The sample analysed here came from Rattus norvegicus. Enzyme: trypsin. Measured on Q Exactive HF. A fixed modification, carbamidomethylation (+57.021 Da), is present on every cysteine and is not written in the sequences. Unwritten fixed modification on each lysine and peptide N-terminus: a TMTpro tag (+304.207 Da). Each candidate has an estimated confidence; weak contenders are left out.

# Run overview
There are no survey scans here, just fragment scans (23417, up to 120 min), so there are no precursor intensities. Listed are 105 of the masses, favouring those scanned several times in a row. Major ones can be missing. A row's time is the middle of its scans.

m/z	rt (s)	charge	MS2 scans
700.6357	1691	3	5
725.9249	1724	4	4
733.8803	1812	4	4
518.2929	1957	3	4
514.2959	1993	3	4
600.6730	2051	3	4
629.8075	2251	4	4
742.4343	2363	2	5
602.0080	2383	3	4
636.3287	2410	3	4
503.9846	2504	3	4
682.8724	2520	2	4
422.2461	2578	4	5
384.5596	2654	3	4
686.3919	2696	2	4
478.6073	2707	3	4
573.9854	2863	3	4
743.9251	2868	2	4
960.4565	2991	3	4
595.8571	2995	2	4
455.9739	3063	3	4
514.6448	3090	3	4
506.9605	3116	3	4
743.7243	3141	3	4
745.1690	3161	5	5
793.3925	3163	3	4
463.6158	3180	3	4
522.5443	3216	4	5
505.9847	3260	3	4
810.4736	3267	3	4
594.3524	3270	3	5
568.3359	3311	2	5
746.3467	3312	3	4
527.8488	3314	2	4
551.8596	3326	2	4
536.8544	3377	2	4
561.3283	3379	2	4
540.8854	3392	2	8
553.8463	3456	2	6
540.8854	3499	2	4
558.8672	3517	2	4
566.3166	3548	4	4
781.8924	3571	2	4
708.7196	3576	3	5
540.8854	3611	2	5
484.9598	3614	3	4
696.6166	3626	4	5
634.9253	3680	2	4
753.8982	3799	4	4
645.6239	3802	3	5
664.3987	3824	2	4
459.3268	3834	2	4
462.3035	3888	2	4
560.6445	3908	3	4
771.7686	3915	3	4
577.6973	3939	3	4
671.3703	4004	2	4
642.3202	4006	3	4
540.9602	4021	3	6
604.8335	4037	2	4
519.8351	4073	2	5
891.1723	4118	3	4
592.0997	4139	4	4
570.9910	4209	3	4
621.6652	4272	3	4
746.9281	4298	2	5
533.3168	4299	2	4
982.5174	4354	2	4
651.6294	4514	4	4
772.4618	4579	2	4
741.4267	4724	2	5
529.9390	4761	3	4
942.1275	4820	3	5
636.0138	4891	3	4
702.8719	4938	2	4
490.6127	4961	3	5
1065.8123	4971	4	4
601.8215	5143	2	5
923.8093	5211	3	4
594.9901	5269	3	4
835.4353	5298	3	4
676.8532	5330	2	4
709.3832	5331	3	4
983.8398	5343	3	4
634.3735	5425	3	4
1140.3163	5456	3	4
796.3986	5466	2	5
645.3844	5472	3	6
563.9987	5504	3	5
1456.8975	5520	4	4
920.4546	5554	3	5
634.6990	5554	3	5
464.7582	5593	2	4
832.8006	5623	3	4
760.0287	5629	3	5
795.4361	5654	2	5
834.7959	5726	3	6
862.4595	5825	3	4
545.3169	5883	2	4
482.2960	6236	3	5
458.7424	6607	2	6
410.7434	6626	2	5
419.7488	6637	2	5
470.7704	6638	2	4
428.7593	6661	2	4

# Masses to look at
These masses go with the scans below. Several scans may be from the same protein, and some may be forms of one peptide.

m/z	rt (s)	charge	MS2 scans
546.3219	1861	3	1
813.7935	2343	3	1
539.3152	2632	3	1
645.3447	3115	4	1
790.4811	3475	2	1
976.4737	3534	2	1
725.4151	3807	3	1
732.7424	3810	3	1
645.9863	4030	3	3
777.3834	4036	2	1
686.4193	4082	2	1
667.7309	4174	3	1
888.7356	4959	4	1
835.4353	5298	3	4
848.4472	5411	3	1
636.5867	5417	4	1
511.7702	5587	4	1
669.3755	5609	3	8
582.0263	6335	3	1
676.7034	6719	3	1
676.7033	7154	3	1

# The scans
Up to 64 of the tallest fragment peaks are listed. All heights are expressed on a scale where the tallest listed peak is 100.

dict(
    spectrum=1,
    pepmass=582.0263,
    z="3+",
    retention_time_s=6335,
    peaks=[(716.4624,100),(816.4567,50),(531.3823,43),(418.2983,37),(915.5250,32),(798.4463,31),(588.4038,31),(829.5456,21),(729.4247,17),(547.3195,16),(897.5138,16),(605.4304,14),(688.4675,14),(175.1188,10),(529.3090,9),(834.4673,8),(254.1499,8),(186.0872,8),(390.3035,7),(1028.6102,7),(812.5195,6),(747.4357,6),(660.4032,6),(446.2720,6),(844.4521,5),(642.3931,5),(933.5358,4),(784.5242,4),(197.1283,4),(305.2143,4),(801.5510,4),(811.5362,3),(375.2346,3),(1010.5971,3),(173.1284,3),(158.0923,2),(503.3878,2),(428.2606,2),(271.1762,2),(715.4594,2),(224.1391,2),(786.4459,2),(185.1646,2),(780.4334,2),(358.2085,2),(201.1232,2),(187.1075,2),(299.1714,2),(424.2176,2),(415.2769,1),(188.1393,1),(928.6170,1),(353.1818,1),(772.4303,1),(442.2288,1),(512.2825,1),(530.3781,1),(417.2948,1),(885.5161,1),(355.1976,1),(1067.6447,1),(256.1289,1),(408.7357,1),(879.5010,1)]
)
Call: LIGQIVS[Dehydrated]SITASLR
Certainty: 0.55
Next best: LIGQIVSS[Dehydrated]ITASLR [0.30]
The fragments leave the site open.
Marked peaks for the leading candidate:
  175.12 y1
  375.23 y3
  446.27 y4
  547.32 y5
  660.40 y6
  747.44 y7
  816.46 y8
  408.74 y8²⁺
  915.53 y9
  1028.61 y10
  418.30 b1
  531.38 b2
  588.40 b3
  716.46 b4
  829.55 b5
  928.62 b6
  158.09 y1-NH3
  271.18 y2-NH3
  358.21 y3-NH3
  428.26 y4-H2O
  529.31 y5-H2O
  642.39 y6-H2O
  729.42 y7-H2O
  798.45 y8-H2O
  897.51 y9-H2O
  1010.60 y10-H2O
  811.54 b5-H2O
  812.52 b5-NH3
  1067.64 b8-NH3
  390.30 a1
  503.39 a2
  688.47 a4
  801.55 a5
  173.13 int. SI-CO
  186.09 int. GQ
  201.12 int. SI
  256.13 int. VS[Dehydrated]S
  299.17 int. IGQ
  305.21 tag ion

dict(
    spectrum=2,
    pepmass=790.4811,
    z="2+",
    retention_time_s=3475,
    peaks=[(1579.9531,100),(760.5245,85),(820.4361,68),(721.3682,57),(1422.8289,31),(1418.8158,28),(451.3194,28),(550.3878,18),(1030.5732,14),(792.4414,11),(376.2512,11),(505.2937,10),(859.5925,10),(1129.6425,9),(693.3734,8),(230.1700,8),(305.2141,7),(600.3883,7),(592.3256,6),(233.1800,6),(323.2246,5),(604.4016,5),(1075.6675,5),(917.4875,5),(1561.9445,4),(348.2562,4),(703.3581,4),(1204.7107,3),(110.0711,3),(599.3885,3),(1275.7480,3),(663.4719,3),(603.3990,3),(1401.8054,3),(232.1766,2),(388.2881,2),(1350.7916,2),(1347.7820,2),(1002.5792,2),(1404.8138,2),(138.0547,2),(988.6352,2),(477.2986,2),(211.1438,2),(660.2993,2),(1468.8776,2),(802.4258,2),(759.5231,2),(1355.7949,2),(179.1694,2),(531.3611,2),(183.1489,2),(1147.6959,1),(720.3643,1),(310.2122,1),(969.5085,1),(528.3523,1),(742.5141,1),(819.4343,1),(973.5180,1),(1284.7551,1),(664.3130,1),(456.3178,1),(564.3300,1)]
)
Call: AESEVPIVK
Certainty: 0.99
Marked peaks:
  451.32 y1
  550.39 y2
  663.47 y3
  760.52 y4
  859.59 y5
  988.64 y6
  1075.67 y7
  1204.71 y8
  376.25 b1
  505.29 b2
  592.33 b3
  721.37 b4
  820.44 b5
  917.49 b6
  1030.57 b7
  1129.64 b8
  742.51 y4-H2O
  703.36 b4-H2O
  802.43 b5-H2O
  348.26 a1
  477.30 a2
  564.33 a3
  693.37 a4
  792.44 a5
  1002.58 a7
  1579.95 prec
  183.15 int. PI-CO
  211.14 int. PI
  310.21 int. VPI
  305.21 tag ion

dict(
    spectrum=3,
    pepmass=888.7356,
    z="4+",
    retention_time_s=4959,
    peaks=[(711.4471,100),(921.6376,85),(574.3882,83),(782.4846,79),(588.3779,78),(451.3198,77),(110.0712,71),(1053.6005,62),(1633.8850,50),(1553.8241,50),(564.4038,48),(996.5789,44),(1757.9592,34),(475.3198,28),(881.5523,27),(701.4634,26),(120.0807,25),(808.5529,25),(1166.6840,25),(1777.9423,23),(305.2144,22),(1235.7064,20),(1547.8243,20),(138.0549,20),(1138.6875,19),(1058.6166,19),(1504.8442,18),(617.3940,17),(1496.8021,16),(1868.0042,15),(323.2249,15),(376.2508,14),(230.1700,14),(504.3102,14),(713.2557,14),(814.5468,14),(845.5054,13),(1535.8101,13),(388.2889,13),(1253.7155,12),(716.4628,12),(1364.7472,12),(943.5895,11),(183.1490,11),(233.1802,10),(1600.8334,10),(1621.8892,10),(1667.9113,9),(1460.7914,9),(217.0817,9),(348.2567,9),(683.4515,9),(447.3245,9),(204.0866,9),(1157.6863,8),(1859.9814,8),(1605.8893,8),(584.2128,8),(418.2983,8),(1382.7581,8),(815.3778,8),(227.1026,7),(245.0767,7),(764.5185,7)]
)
Call: AVVHAVDGLSENGIQPLSSSEVDELIHK
Certainty: 0.99
Marked peaks:
  451.32 y1
  588.38 y2
  701.46 y3
  814.55 y4
  943.59 y5
  1058.62 y6
  1157.69 y7
  1460.79 y10
  1547.82 y11
  1757.96 y13
  376.25 b1
  475.32 b2
  574.39 b3
  711.45 b4
  782.48 b5
  881.55 b6
  996.58 b7
  1053.60 b8
  1166.68 b9
  1253.72 b10
  1382.76 b11
  1496.80 b12
  1553.82 b13
  683.45 y3-H2O
  1868.00 y14-H2O
  1235.71 b10-H2O
  1364.75 b11-H2O
  1535.81 b13-H2O
  1777.94 b15-NH3
  348.26 a1
  447.32 a2
  1138.69 a9
  217.08 int. SE
  245.08 int. DE
  110.07 imm H
  305.21 tag ion

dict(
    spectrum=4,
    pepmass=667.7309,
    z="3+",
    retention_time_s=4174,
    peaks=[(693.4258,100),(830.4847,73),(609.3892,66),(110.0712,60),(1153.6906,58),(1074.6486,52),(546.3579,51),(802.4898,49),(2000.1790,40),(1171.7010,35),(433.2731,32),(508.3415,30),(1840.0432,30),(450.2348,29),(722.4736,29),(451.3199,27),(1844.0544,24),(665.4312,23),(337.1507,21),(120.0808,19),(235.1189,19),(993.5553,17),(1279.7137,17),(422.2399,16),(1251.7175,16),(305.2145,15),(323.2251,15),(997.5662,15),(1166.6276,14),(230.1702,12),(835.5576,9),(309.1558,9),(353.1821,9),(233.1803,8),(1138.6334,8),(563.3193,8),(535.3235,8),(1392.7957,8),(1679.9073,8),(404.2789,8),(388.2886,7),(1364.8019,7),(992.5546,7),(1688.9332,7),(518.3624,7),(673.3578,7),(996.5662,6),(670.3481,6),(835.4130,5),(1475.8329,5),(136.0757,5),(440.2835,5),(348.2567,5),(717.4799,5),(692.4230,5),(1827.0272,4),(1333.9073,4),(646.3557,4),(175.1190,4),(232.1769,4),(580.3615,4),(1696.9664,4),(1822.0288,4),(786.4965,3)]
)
Call: QLFHPE[Dehydrated]QLITGK
Certainty: 0.85
Marked peaks:
  451.32 y1
  508.34 y2
  609.39 y3
  722.47 y4
  835.56 y5
  1074.65 y7
  1171.70 y8
  433.27 b1
  546.36 b2
  693.43 b3
  830.48 b4
  1166.63 b7
  1279.71 b8
  1392.80 b9
  1153.69 y8-H2O
  1475.83 b10-H2O
  518.36 a2
  665.43 a3
  802.49 a4
  1138.63 a7
  1251.72 a8
  1364.80 a9
  235.12 int. HP
  337.15 int. PE[Dehydrated]Q
  353.18 int. E[Dehydrated]QL
  450.23 int. PE[Dehydrated]QL
  563.32 int. PE[Dehydrated]QLI
  110.07 imm H
  120.08 imm F
  305.21 tag ion

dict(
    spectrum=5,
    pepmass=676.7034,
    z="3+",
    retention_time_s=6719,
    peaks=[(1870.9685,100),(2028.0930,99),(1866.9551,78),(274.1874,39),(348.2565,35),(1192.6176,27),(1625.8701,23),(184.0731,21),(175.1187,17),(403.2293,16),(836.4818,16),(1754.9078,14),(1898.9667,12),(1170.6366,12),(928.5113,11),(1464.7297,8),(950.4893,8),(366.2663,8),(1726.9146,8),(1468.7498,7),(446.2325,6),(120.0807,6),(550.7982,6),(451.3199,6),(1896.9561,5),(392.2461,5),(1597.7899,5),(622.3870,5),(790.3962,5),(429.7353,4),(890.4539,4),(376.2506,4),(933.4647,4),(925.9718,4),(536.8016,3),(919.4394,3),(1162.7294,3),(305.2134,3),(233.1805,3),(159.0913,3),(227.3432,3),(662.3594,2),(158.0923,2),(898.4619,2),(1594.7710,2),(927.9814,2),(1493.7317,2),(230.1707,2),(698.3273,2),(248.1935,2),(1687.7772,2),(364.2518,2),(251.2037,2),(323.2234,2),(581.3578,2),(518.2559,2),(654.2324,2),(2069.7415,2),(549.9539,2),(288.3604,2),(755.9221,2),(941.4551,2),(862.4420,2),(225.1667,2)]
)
Call: AVFVDLEPTVIDEVR plus a sodium ion in place of a proton (+21.982 Da), site not determined
Certainty: 0.90
Marked peaks:
  175.12 y1
  274.19 y2
  403.23 y3
  518.26 y4
  928.51 y8
  1192.62 y10
  376.25 b1
  622.39 b3
  836.48 b5
  1625.87 b12
  1754.91 b13
  158.09 y1-NH3
  348.26 a1
  1726.91 a13
  2028.09 prec
  120.08 imm F
  305.21 tag ion

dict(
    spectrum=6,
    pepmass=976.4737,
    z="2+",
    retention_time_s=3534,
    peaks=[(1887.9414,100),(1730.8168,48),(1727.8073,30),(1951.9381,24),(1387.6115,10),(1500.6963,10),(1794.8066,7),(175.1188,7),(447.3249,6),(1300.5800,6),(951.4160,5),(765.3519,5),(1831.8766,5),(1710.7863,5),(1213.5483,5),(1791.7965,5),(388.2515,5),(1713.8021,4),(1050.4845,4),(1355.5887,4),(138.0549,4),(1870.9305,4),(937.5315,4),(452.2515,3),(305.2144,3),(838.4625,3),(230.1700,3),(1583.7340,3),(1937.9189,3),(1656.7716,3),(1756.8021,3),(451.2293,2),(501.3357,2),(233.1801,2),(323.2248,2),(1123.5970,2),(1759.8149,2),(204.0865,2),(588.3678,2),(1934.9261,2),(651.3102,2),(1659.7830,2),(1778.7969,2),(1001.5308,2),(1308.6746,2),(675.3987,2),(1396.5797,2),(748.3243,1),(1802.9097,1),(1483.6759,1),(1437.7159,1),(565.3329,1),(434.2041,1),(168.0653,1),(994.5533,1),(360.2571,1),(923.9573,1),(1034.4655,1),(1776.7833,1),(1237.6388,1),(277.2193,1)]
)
Call: M[Oxidation]ISSYVGENAEFER
Certainty: 0.99
Marked peaks:
  175.12 y1
  451.23 y3
  651.31 y5
  765.35 y6
  951.42 y8
  1050.48 y9
  1213.55 y10
  1300.58 y11
  1387.61 y12
  1500.70 y13
  452.25 b1
  565.33 b2
  1001.53 b6
  434.20 y3-NH3
  748.32 y6-NH3
  1483.68 y13-NH3
  501.34 b2-CH4SO
  588.37 b3-CH4SO
  675.40 b4-CH4SO
  838.46 b5-CH4SO
  937.53 b6-CH4SO
  994.55 b7-CH4SO
  1123.60 b8-CH4SO
  1237.64 b9-CH4SO
  1308.67 b10-CH4SO
  1437.72 b11-CH4SO
  1759.81 b13-H2O
  1951.94 prec
  305.21 tag ion

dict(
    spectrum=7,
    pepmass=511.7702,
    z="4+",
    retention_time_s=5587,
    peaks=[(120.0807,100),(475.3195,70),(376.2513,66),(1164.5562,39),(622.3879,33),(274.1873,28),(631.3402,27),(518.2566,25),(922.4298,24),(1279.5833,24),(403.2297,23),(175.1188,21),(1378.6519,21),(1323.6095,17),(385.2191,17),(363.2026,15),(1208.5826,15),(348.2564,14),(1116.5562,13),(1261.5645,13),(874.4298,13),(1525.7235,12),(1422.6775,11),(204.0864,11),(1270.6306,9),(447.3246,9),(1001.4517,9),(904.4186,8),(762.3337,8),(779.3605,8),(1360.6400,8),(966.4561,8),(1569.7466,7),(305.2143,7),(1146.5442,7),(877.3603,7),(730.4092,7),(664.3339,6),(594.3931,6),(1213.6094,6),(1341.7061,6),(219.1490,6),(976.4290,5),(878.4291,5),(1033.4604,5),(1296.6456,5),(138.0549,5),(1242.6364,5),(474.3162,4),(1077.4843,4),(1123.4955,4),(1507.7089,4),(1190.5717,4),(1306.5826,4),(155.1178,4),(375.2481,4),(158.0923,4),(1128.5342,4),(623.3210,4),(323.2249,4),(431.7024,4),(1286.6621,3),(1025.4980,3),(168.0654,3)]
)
Relative to scan 5, this peptide measures about 15.96 Da heavier. The peaks in common include that scan's b1, b3, y1, y2, y3 and y4. Shifted by that mass: that scan's y10 to 1208.58.
Call: AVFVDLEPTVIDEVR, carrying a calcium ion in place of two protons (+37.947 Da) at an undetermined site
Certainty: 0.90
Marked peaks:
  175.12 y1
  274.19 y2
  403.23 y3
  518.26 y4
  631.34 y5
  730.41 y6
  1208.58 y10
  1323.61 y11
  1422.68 y12
  1569.75 y13
  376.25 b1
  475.32 b2
  622.39 b3
  1116.56 b7
  1213.61 b8
  158.09 y1-NH3
  385.22 y3-H2O
  1077.48 y9-H2O
  1190.57 y10-H2O
  1306.58 y11-NH3
  1296.65 b9-H2O
  348.26 a1
  447.32 a2
  594.39 a3
  120.08 imm F
  305.21 tag ion

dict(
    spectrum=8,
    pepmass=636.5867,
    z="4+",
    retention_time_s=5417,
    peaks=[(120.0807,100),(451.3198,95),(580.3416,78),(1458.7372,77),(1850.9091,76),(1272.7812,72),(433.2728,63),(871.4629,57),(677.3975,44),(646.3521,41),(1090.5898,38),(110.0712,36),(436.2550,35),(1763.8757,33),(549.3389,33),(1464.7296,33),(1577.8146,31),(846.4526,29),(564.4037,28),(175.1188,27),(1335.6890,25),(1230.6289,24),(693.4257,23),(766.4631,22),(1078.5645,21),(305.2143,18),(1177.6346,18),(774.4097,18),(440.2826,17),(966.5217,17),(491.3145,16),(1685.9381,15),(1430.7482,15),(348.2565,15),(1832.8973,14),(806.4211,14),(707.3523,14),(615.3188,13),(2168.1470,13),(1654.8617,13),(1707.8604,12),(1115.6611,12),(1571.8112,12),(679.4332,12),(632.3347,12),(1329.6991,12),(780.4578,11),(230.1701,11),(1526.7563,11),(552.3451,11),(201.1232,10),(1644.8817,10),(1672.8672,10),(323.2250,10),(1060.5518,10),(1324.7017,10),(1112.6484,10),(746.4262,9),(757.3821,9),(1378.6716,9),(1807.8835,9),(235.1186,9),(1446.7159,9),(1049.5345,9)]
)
Call: QFLSGELEVELTPQGTLAER plus a sodium ion in place of a proton (+21.982 Da), site not determined
Certainty: 0.90
Marked peaks:
  175.12 y1
  646.35 y6
  774.41 y7
  871.46 y8
  1464.73 y13
  1577.81 y14
  1763.88 y16
  1850.91 y17
  433.27 b1
  580.34 b2
  693.43 b3
  780.46 b4
  966.52 b6
  1230.63 b8
  1329.70 b9
  1458.74 b10
  1571.81 b11
  1672.87 b12
  757.38 y7-NH3
  1446.72 y13-H2O
  1832.90 y17-H2O
  1654.86 b12-H2O
  552.35 a2
  1430.75 a10
  1644.88 a12
  632.33 prec-NH3⁴⁺
  201.12 int. LS
  120.08 imm F
  305.21 tag ion

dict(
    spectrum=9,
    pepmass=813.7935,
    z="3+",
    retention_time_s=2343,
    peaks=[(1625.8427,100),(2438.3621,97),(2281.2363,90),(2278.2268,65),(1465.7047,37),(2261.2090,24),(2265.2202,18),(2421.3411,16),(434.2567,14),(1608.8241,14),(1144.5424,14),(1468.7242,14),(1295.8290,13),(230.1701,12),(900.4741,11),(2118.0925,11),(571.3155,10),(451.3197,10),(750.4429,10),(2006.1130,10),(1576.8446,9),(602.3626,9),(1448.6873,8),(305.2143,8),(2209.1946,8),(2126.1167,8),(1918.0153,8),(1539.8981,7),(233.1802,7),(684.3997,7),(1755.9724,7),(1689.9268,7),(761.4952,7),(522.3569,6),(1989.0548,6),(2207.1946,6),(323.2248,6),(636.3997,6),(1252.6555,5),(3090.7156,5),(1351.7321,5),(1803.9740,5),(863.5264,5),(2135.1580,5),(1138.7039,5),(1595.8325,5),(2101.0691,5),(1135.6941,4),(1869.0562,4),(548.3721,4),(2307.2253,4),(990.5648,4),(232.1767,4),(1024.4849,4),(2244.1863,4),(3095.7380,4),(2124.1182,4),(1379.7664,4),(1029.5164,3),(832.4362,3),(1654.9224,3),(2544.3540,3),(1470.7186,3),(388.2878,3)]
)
Call: EHLTDEDKLNNAK
Certainty: 0.99
Marked peaks:
  451.32 y1
  522.36 y2
  636.40 y3
  750.44 y4
  863.53 y5
  1295.83 y6
  1539.90 y8
  1654.92 y9
  1755.97 y10
  1869.06 y11
  2006.11 y12
  434.26 b1
  571.32 b2
  684.40 b3
  900.47 b5
  1029.52 b6
  1144.54 b7
  1576.84 b8
  1689.93 b9
  1803.97 b10
  1918.02 b11
  1989.05 b12
  305.21 tag ion

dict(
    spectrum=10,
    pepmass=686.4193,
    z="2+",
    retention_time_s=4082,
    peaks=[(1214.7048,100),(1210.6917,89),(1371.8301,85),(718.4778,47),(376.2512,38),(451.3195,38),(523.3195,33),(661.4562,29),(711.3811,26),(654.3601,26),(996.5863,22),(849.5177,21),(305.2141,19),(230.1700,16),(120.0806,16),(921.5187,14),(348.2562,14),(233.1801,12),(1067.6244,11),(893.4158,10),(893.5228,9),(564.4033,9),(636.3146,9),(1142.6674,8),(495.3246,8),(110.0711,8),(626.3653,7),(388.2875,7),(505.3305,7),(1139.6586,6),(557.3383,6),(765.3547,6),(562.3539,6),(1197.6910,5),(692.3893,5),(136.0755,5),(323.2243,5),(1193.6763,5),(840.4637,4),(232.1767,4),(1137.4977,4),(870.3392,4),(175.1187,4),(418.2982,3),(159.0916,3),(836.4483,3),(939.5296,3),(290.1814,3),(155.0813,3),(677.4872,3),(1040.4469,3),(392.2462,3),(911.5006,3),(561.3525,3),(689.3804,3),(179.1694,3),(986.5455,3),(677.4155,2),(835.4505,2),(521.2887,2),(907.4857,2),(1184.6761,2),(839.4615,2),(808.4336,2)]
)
Call: AFMGPLK
Certainty: 0.99
Marked peaks:
  451.32 y1
  564.40 y2
  661.46 y3
  718.48 y4
  849.52 y5
  996.59 y6
  376.25 b1
  523.32 b2
  654.36 b3
  711.38 b4
  808.43 b5
  921.52 b6
  348.26 a1
  495.32 a2
  626.37 a3
  893.52 a6
  677.42 prec-H2O²⁺
  1371.83 prec
  155.08 int. GP
  120.08 imm F
  305.21 tag ion

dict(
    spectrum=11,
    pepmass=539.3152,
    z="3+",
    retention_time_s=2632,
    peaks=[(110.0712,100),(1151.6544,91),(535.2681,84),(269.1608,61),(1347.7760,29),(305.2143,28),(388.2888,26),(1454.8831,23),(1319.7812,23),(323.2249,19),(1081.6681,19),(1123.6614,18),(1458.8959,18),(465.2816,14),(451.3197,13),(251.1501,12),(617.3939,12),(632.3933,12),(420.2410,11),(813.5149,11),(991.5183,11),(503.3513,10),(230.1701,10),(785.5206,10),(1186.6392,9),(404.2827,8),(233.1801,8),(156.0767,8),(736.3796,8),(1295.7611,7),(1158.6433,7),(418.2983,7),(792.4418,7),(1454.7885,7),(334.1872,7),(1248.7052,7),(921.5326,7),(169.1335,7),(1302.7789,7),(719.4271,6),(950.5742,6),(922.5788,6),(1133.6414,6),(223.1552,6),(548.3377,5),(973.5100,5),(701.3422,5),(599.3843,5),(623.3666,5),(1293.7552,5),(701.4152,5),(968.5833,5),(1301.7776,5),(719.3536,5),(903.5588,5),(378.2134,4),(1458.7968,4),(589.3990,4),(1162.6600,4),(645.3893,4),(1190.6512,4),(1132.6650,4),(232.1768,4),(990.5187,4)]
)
Call: DDPSKPVHL
Certainty: 0.99
Marked peaks:
  269.16 y2
  465.28 y4
  1081.67 y7
  420.24 b1
  535.27 b2
  719.35 b4
  1151.65 b5
  1248.71 b6
  1347.78 b7
  251.15 y2-H2O
  701.34 b4-H2O
  1133.64 b5-H2O
  1123.66 a5
  1319.78 a7
  334.19 int. PVH
  599.38 int. PSK-H2O
  617.39 int. PSK
  813.51 int. PSKPV
  950.57 int. PSKPVH
  110.07 imm H
  305.21 tag ion

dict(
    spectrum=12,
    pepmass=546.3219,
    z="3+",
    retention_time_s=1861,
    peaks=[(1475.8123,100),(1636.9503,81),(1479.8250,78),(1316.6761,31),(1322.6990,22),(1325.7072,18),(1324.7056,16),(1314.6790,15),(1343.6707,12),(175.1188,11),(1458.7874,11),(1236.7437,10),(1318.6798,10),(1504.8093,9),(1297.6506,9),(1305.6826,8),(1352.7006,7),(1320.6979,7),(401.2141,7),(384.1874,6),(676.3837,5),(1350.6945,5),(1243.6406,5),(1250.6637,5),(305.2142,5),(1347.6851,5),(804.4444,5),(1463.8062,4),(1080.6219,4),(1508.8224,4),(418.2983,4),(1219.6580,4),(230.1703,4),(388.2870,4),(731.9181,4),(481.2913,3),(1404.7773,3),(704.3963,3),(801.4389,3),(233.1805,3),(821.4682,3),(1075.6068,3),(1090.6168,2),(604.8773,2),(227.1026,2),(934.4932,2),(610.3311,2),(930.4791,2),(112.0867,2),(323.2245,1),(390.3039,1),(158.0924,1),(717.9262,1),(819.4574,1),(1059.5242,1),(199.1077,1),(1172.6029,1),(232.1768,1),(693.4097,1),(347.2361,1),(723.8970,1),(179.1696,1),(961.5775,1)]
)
Call: LEEQKPER
Certainty: 0.90
Marked peaks:
  175.12 y1
  401.21 y3
  961.58 y5
  481.29 y5²⁺
  1090.62 y6
  1219.66 y7
  610.33 y7²⁺
  418.30 b1
  676.38 b3
  804.44 b4
  1236.74 b5
  731.92 b7²⁺
  158.09 y1-NH3
  384.19 y3-NH3
  390.30 a1
  1636.95 prec
  112.09 imm R-NH3
  305.21 tag ion

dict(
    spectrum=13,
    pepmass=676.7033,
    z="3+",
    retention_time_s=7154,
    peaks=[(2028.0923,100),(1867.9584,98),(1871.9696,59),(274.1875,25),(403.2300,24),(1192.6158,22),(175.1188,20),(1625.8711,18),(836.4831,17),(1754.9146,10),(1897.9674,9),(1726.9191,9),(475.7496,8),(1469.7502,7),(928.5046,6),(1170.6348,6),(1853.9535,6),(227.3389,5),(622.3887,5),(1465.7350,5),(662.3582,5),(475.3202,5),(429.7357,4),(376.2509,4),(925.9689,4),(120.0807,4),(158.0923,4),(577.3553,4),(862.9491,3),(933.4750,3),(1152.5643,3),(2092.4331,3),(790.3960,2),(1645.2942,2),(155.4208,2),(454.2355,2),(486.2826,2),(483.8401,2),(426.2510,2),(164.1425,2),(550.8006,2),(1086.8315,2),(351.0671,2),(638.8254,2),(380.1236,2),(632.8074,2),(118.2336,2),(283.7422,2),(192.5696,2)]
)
The same precursor as scan 5, but 7 min later. A modification may sit on another residue here, which would move the fragments between the two sites. Shared peaks include scan 5's b1, b3, b12, b13, y1, y2, y3 and y8.
Call: AVFVDLEPTVIDEVR plus a sodium ion in place of a proton (+21.982 Da), site not determined
Certainty: 0.90
Marked peaks:
  175.12 y1
  274.19 y2
  403.23 y3
  928.50 y8
  1170.63 y10
  376.25 b1
  475.32 b2
  622.39 b3
  1625.87 b12
  1754.91 b13
  158.09 y1-NH3
  1726.92 a13
  2028.09 prec
  120.08 imm F

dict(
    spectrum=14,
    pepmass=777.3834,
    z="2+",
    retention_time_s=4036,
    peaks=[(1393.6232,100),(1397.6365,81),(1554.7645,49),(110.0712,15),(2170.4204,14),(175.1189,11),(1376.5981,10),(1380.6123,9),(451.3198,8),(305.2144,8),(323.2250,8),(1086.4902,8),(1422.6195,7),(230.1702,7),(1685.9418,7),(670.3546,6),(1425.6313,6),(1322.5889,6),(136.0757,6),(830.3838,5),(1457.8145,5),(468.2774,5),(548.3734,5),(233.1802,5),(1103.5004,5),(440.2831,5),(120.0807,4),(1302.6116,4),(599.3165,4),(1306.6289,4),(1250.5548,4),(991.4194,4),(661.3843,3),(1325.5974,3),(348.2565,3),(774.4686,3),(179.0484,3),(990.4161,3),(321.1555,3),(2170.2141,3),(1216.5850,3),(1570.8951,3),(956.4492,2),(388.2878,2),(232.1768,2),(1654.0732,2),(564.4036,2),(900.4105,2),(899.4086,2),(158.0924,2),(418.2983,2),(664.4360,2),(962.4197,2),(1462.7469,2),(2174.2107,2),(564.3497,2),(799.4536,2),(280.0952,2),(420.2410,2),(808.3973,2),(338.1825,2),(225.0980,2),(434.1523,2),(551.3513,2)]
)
Call: YMACCLLYR
Certainty: 0.90
Marked peaks:
  175.12 y1
  338.18 y2
  564.35 y4
  1086.49 y8
  468.28 b1
  599.32 b2
  670.35 b3
  830.38 b4
  990.42 b5
  1103.50 b6
  1216.59 b7
  158.09 y1-NH3
  321.16 y2-NH3
  440.28 a1
  962.42 a5
  136.08 imm Y
  305.21 tag ion
  991.42 b5+i

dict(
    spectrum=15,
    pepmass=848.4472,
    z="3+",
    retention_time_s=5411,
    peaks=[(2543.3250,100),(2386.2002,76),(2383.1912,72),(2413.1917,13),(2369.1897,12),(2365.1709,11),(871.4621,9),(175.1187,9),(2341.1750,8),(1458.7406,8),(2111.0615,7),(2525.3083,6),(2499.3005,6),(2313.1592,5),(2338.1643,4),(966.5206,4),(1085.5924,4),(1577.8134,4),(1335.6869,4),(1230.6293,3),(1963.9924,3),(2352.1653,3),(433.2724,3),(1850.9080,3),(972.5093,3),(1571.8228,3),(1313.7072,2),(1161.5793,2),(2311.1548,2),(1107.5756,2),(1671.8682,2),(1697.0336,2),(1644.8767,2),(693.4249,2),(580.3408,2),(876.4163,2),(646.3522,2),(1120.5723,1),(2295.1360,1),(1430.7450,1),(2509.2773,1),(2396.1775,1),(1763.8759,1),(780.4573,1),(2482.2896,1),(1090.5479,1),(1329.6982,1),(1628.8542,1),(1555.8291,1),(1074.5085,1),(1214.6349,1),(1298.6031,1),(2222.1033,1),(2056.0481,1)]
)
Same neutral mass as scan 8, at another charge and at about the same time. A modification may sit on another residue here, which would move the fragments between the two sites. Recurring here: scan 8's b9, b10, b11, y1, y6, y8, y16 and y17.
Call: QFLSGELEVELTPQGTLAER, carrying a sodium ion in place of a proton (+21.982 Da) at an undetermined site
Certainty: 0.90
Marked peaks:
  175.12 y1
  646.35 y6
  871.46 y8
  972.51 y9
  1085.59 y10
  1214.63 y11
  1313.71 y12
  1555.83 y14
  1763.88 y16
  1850.91 y17
  1963.99 y18
  2111.06 y19
  433.27 b1
  580.34 b2
  693.42 b3
  780.46 b4
  1230.63 b8
  1329.70 b9
  1458.74 b10
  1571.82 b11
  2056.05 b16
  1430.75 a10
  2543.33 prec

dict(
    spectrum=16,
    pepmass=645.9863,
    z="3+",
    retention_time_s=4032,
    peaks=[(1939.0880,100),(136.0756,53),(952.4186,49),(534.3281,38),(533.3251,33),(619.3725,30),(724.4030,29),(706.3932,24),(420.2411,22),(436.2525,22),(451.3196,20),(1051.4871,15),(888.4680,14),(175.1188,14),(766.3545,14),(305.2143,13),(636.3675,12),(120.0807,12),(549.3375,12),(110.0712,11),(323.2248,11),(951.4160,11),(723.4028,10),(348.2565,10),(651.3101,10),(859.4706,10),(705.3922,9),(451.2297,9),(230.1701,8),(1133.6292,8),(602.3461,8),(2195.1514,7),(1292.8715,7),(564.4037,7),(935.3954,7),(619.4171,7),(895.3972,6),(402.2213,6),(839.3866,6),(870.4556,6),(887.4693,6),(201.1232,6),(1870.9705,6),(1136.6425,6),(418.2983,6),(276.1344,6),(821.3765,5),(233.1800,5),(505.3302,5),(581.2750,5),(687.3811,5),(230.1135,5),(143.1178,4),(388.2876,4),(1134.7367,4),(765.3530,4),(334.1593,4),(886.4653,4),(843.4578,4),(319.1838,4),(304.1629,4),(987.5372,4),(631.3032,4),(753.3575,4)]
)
Relative to scan 6, this peptide measures about 16.00 Da lighter. The peaks in common include scan 6's y1, y3, y5, y6 and y8. Shifted by that mass: that scan's b1 to 436.25, b2 to 549.34.
Call: MISSYVGENAEFER
Certainty: 0.99
Marked peaks:
  175.12 y1
  304.16 y2
  451.23 y3
  651.31 y5
  765.35 y6
  951.42 y8
  436.25 b1
  549.34 b2
  636.37 b3
  723.40 b4
  886.47 b5
  705.39 b4-H2O
  120.08 imm F
  136.08 imm Y
  305.21 tag ion

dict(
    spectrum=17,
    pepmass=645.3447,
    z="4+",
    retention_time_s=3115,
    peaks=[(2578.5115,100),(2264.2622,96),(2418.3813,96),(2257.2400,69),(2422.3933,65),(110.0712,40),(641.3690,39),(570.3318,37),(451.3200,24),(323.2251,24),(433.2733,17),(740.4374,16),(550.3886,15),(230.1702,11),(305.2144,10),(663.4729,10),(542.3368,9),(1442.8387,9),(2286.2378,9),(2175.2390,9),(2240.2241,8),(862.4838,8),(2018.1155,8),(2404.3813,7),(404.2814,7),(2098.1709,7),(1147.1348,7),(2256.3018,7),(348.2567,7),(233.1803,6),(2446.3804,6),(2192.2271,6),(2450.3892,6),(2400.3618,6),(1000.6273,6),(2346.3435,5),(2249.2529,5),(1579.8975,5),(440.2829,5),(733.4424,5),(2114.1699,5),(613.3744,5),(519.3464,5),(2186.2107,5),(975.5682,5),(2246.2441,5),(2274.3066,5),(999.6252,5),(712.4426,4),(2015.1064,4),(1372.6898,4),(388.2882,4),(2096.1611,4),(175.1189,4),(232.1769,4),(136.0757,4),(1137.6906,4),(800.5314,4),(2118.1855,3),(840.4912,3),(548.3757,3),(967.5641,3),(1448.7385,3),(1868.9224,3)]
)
Call: QHAVINYDASMDEHLVK
Certainty: 0.99
Marked peaks:
  451.32 y1
  550.39 y2
  663.47 y3
  800.53 y4
  1448.74 y10
  433.27 b1
  570.33 b2
  641.37 b3
  740.44 b4
  967.56 b6
  542.34 a2
  613.37 a3
  712.44 a4
  110.07 imm H
  136.08 imm Y
  305.21 tag ion

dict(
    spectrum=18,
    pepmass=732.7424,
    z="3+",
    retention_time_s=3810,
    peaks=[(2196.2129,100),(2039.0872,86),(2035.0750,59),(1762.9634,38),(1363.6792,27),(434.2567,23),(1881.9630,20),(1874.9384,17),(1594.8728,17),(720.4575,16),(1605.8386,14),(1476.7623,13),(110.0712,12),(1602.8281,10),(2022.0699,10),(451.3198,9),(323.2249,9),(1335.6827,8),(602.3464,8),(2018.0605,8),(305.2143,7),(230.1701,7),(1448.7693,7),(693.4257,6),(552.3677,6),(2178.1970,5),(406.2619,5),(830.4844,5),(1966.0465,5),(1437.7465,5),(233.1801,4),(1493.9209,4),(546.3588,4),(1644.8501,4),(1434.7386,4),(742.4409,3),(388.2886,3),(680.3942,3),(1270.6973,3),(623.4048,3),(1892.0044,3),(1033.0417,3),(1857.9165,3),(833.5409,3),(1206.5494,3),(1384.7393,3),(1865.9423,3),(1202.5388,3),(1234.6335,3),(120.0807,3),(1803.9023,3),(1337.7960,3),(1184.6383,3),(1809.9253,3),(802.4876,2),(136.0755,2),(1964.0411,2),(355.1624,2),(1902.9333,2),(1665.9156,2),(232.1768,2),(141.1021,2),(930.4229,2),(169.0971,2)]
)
Call: EPAPLNGSAAELPATK and a sodium ion in place of a proton (+21.982 Da), position not fixed by the fragments
Certainty: 0.90
Marked peaks:
  451.32 y1
  552.37 y2
  623.40 y3
  720.46 y4
  833.54 y5
  1270.70 y10
  1384.74 y11
  1594.87 y13
  1665.92 y14
  1762.96 y15
  434.26 b1
  602.35 b3
  1363.68 b11
  1476.76 b12
  1644.85 b14
  406.26 a1
  1335.68 a11
  1448.77 a12
  2196.21 prec
  305.21 tag ion

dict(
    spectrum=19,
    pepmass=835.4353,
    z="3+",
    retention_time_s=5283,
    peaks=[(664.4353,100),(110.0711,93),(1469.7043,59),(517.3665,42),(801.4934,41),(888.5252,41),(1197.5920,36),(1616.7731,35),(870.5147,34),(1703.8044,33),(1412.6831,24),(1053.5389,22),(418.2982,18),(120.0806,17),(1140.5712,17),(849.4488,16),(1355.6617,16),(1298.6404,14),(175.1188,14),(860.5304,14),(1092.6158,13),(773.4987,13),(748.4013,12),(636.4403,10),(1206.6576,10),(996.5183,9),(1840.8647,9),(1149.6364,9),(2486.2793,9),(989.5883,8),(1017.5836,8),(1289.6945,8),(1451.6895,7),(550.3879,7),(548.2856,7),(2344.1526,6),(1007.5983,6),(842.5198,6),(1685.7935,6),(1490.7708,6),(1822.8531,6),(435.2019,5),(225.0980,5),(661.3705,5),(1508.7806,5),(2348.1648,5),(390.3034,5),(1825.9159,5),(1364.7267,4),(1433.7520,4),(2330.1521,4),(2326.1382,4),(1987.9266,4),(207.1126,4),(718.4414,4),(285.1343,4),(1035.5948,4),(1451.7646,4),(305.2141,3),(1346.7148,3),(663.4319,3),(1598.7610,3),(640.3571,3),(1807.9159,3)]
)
Call: LVFHSFGGGTGSGFTSLLMER
Certainty: 0.99
Marked peaks:
  175.12 y1
  435.20 y3
  548.29 y4
  661.37 y5
  748.40 y6
  849.45 y7
  996.52 y8
  1053.54 y9
  1140.57 y10
  1197.59 y11
  1298.64 y12
  1355.66 y13
  1412.68 y14
  1469.70 y15
  1616.77 y16
  1703.80 y17
  1840.86 y18
  1987.93 y19
  418.30 b1
  517.37 b2
  664.44 b3
  801.49 b4
  888.53 b5
  1035.59 b6
  1092.62 b7
  1149.64 b8
  1206.66 b9
  1364.73 b11
  1451.76 b12
  1508.78 b13
  1451.69 y15-H2O
  1598.76 y16-H2O
  1685.79 y17-H2O
  1822.85 y18-H2O
  870.51 b5-H2O
  1017.58 b6-H2O
  1289.69 b10-H2O
  1346.71 b11-H2O
  1433.75 b12-H2O
  1490.77 b13-H2O
  1825.92 b16-H2O
  390.30 a1
  636.44 a3
  773.50 a4
  860.53 a5
  1007.60 a6
  225.10 int. HS
  285.13 int. FH
  110.07 imm H
  120.08 imm F
  305.21 tag ion

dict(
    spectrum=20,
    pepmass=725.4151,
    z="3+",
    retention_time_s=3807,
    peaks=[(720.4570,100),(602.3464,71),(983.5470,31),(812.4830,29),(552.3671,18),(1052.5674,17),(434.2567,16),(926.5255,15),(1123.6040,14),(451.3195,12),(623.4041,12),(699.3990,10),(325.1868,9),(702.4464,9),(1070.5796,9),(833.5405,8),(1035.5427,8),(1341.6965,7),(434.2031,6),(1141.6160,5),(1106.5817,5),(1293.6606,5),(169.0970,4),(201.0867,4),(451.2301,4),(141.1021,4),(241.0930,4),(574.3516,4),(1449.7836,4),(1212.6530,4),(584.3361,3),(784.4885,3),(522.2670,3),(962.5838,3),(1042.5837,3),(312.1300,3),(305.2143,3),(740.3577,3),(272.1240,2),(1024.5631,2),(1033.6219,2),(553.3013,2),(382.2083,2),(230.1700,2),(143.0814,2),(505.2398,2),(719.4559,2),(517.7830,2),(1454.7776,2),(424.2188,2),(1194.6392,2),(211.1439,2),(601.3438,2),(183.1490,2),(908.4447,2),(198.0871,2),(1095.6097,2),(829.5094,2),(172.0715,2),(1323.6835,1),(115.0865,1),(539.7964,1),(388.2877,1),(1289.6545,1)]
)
Relative to scan 18, the neutral mass is about 21.98 Da lighter. Recurring here: scan 18's b1, b3, y1, y2, y3, y4 and y5. Moved by the same mass: that scan's b11 to 1341.70, b12 to 1454.78.
Call: EPAPLNGSAAELPATK
Certainty: 0.99
Marked peaks:
  451.32 y1
  552.37 y2
  623.40 y3
  720.46 y4
  833.54 y5
  962.58 y6
  1033.62 y7
  434.26 b1
  602.35 b3
  699.40 b4
  812.48 b5
  926.53 b6
  983.55 b7
  1070.58 b8
  1141.62 b9
  1212.65 b10
  1341.70 b11
  1454.78 b12
  702.45 y4-H2O
  584.34 b3-H2O
  1052.57 b8-H2O
  1123.60 b9-H2O
  1194.64 b10-H2O
  1323.68 b11-H2O
  574.35 a3
  784.49 a5
  1042.58 a8
  115.09 int. AA-CO
  141.10 int. PA-CO
  143.08 int. AA
  169.10 int. PA
  172.07 int. NG
  183.15 int. PL-CO
  201.09 int. AE
  211.14 int. PL
  272.12 int. AAE
  325.19 int. PLN
  382.21 int. PLNG
  305.21 tag ion

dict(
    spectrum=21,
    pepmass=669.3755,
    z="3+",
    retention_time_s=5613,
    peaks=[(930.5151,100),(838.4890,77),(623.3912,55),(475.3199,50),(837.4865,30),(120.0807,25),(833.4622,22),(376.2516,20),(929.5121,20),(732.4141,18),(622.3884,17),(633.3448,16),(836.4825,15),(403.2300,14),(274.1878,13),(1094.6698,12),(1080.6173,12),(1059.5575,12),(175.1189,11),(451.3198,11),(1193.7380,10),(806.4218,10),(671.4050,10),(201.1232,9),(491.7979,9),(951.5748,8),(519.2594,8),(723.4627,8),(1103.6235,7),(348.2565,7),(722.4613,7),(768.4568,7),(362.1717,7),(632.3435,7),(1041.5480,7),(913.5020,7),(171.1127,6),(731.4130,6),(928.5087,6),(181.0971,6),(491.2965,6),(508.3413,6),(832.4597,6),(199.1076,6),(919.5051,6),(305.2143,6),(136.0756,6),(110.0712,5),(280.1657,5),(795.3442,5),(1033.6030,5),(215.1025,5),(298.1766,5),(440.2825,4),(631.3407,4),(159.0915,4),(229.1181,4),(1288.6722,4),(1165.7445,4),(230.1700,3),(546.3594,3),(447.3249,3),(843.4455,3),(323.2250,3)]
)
Compared with scan 13, the neutral mass is about 21.98 Da lighter. Recurring here: scan 13's b1, b2, b3, y1, y2, y3 and y8.
Call: AVFVDLEPTVIDEVR
Certainty: 0.99
Marked peaks:
  175.12 y1
  274.19 y2
  403.23 y3
  631.34 y5
  928.51 y8
  376.25 b1
  475.32 b2
  622.39 b3
  836.48 b5
  348.26 a1
  447.32 a2
  280.17 int. PTV-H2O
  298.18 int. PTV
  362.17 int. FVD
  120.08 imm F
  305.21 tag ion

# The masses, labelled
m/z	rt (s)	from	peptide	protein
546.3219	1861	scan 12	LEEQKPER	Tpt1
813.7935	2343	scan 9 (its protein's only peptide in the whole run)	EHLTDEDKLNNAK	Pls1 (rests on one peptide)
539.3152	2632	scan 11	DDPSKPVHL	Rpl3
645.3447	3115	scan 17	QHAVINYDASMDEHLVK	Cep170
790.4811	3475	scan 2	AESEVPIVK	Cep170
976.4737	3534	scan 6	M[Oxidation]ISSYVGENAEFER	Oxct1
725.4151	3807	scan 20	EPAPLNGSAAELPATK	Palm
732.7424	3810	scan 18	EPAPLNGSAAELPATK and a sodium ion in place of a proton (+21.982 Da), position not fixed by the fragments	Palm
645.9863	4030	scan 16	MISSYVGENAEFER	Oxct1
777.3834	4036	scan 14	YMACCLLYR	Tuba1a (or a close relative)
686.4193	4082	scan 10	AFMGPLK	Rpl3
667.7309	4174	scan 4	QLFHPE[Dehydrated]QLITGK	Tuba1a (or a close relative)
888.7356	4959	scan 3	AVVHAVDGLSENGIQPLSSSEVDELIHK	a variant or close relative of Palm
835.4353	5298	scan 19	LVFHSFGGGTGSGFTSLLMER	Tuba1a (or a close relative)
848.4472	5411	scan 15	QFLSGELEVELTPQGTLAER plus a sodium ion in place of a proton (+21.982 Da), site not determined	Oxct1
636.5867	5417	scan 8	QFLSGELEVELTPQGTLAER, carrying a sodium ion in place of a proton (+21.982 Da) at an undetermined site	Oxct1
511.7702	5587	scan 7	AVFVDLEPTVIDEVR with a calcium ion in place of two protons (+37.947 Da); the site is not settled	Tuba1a (or a close relative)
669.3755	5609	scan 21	AVFVDLEPTVIDEVR	Tuba1a (or a close relative)
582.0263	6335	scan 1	LIGQIVS[Dehydrated]SITASLR (site uncertain)	Tuba1a (or a close relative)
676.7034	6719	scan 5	AVFVDLEPTVIDEVR + a sodium ion in place of a proton (+21.982 Da) (site open)	Tuba1a (or a close relative)
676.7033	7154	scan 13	AVFVDLEPTVIDEVR with a sodium ion in place of a proton (+21.982 Da); the site is not settled	Tuba1a (or a close relative)

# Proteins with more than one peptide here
- Scans 1, 4, 5, 7, 13, 14, 19 and 21: 5 peptides of Tubulin alpha-1A chain (Tuba1a, P68370). These scans cover residues 65-79, 85-96, 136-156, 230-243 and 312-320 of its 451 residues. Each could also come from a close relative.
- Scans 2 and 17: 2 peptides of Centrosomal protein 170 (Cep170, A0A0G2K315). These scans cover residues 42-58 and 1521-1529 of its 1650 residues.
- Scans 3, 18 and 20: 2 peptides of Paralemmin-1 (Palm, Q920Q0) or of its close relatives.
- Scans 6, 8, 15 and 16: 2 peptides of Succinyl-CoA:3-ketoacid coenzyme A transferase 1, mitochondrial (Oxct1, B2GV06). These scans cover residues 111-144 of its 520 residues.
- Scans 10 and 11: 2 peptides of Large ribosomal subunit protein uL3 (Rpl3, P21531). These scans cover residues 35-43 and 387-393 of its 403 residues.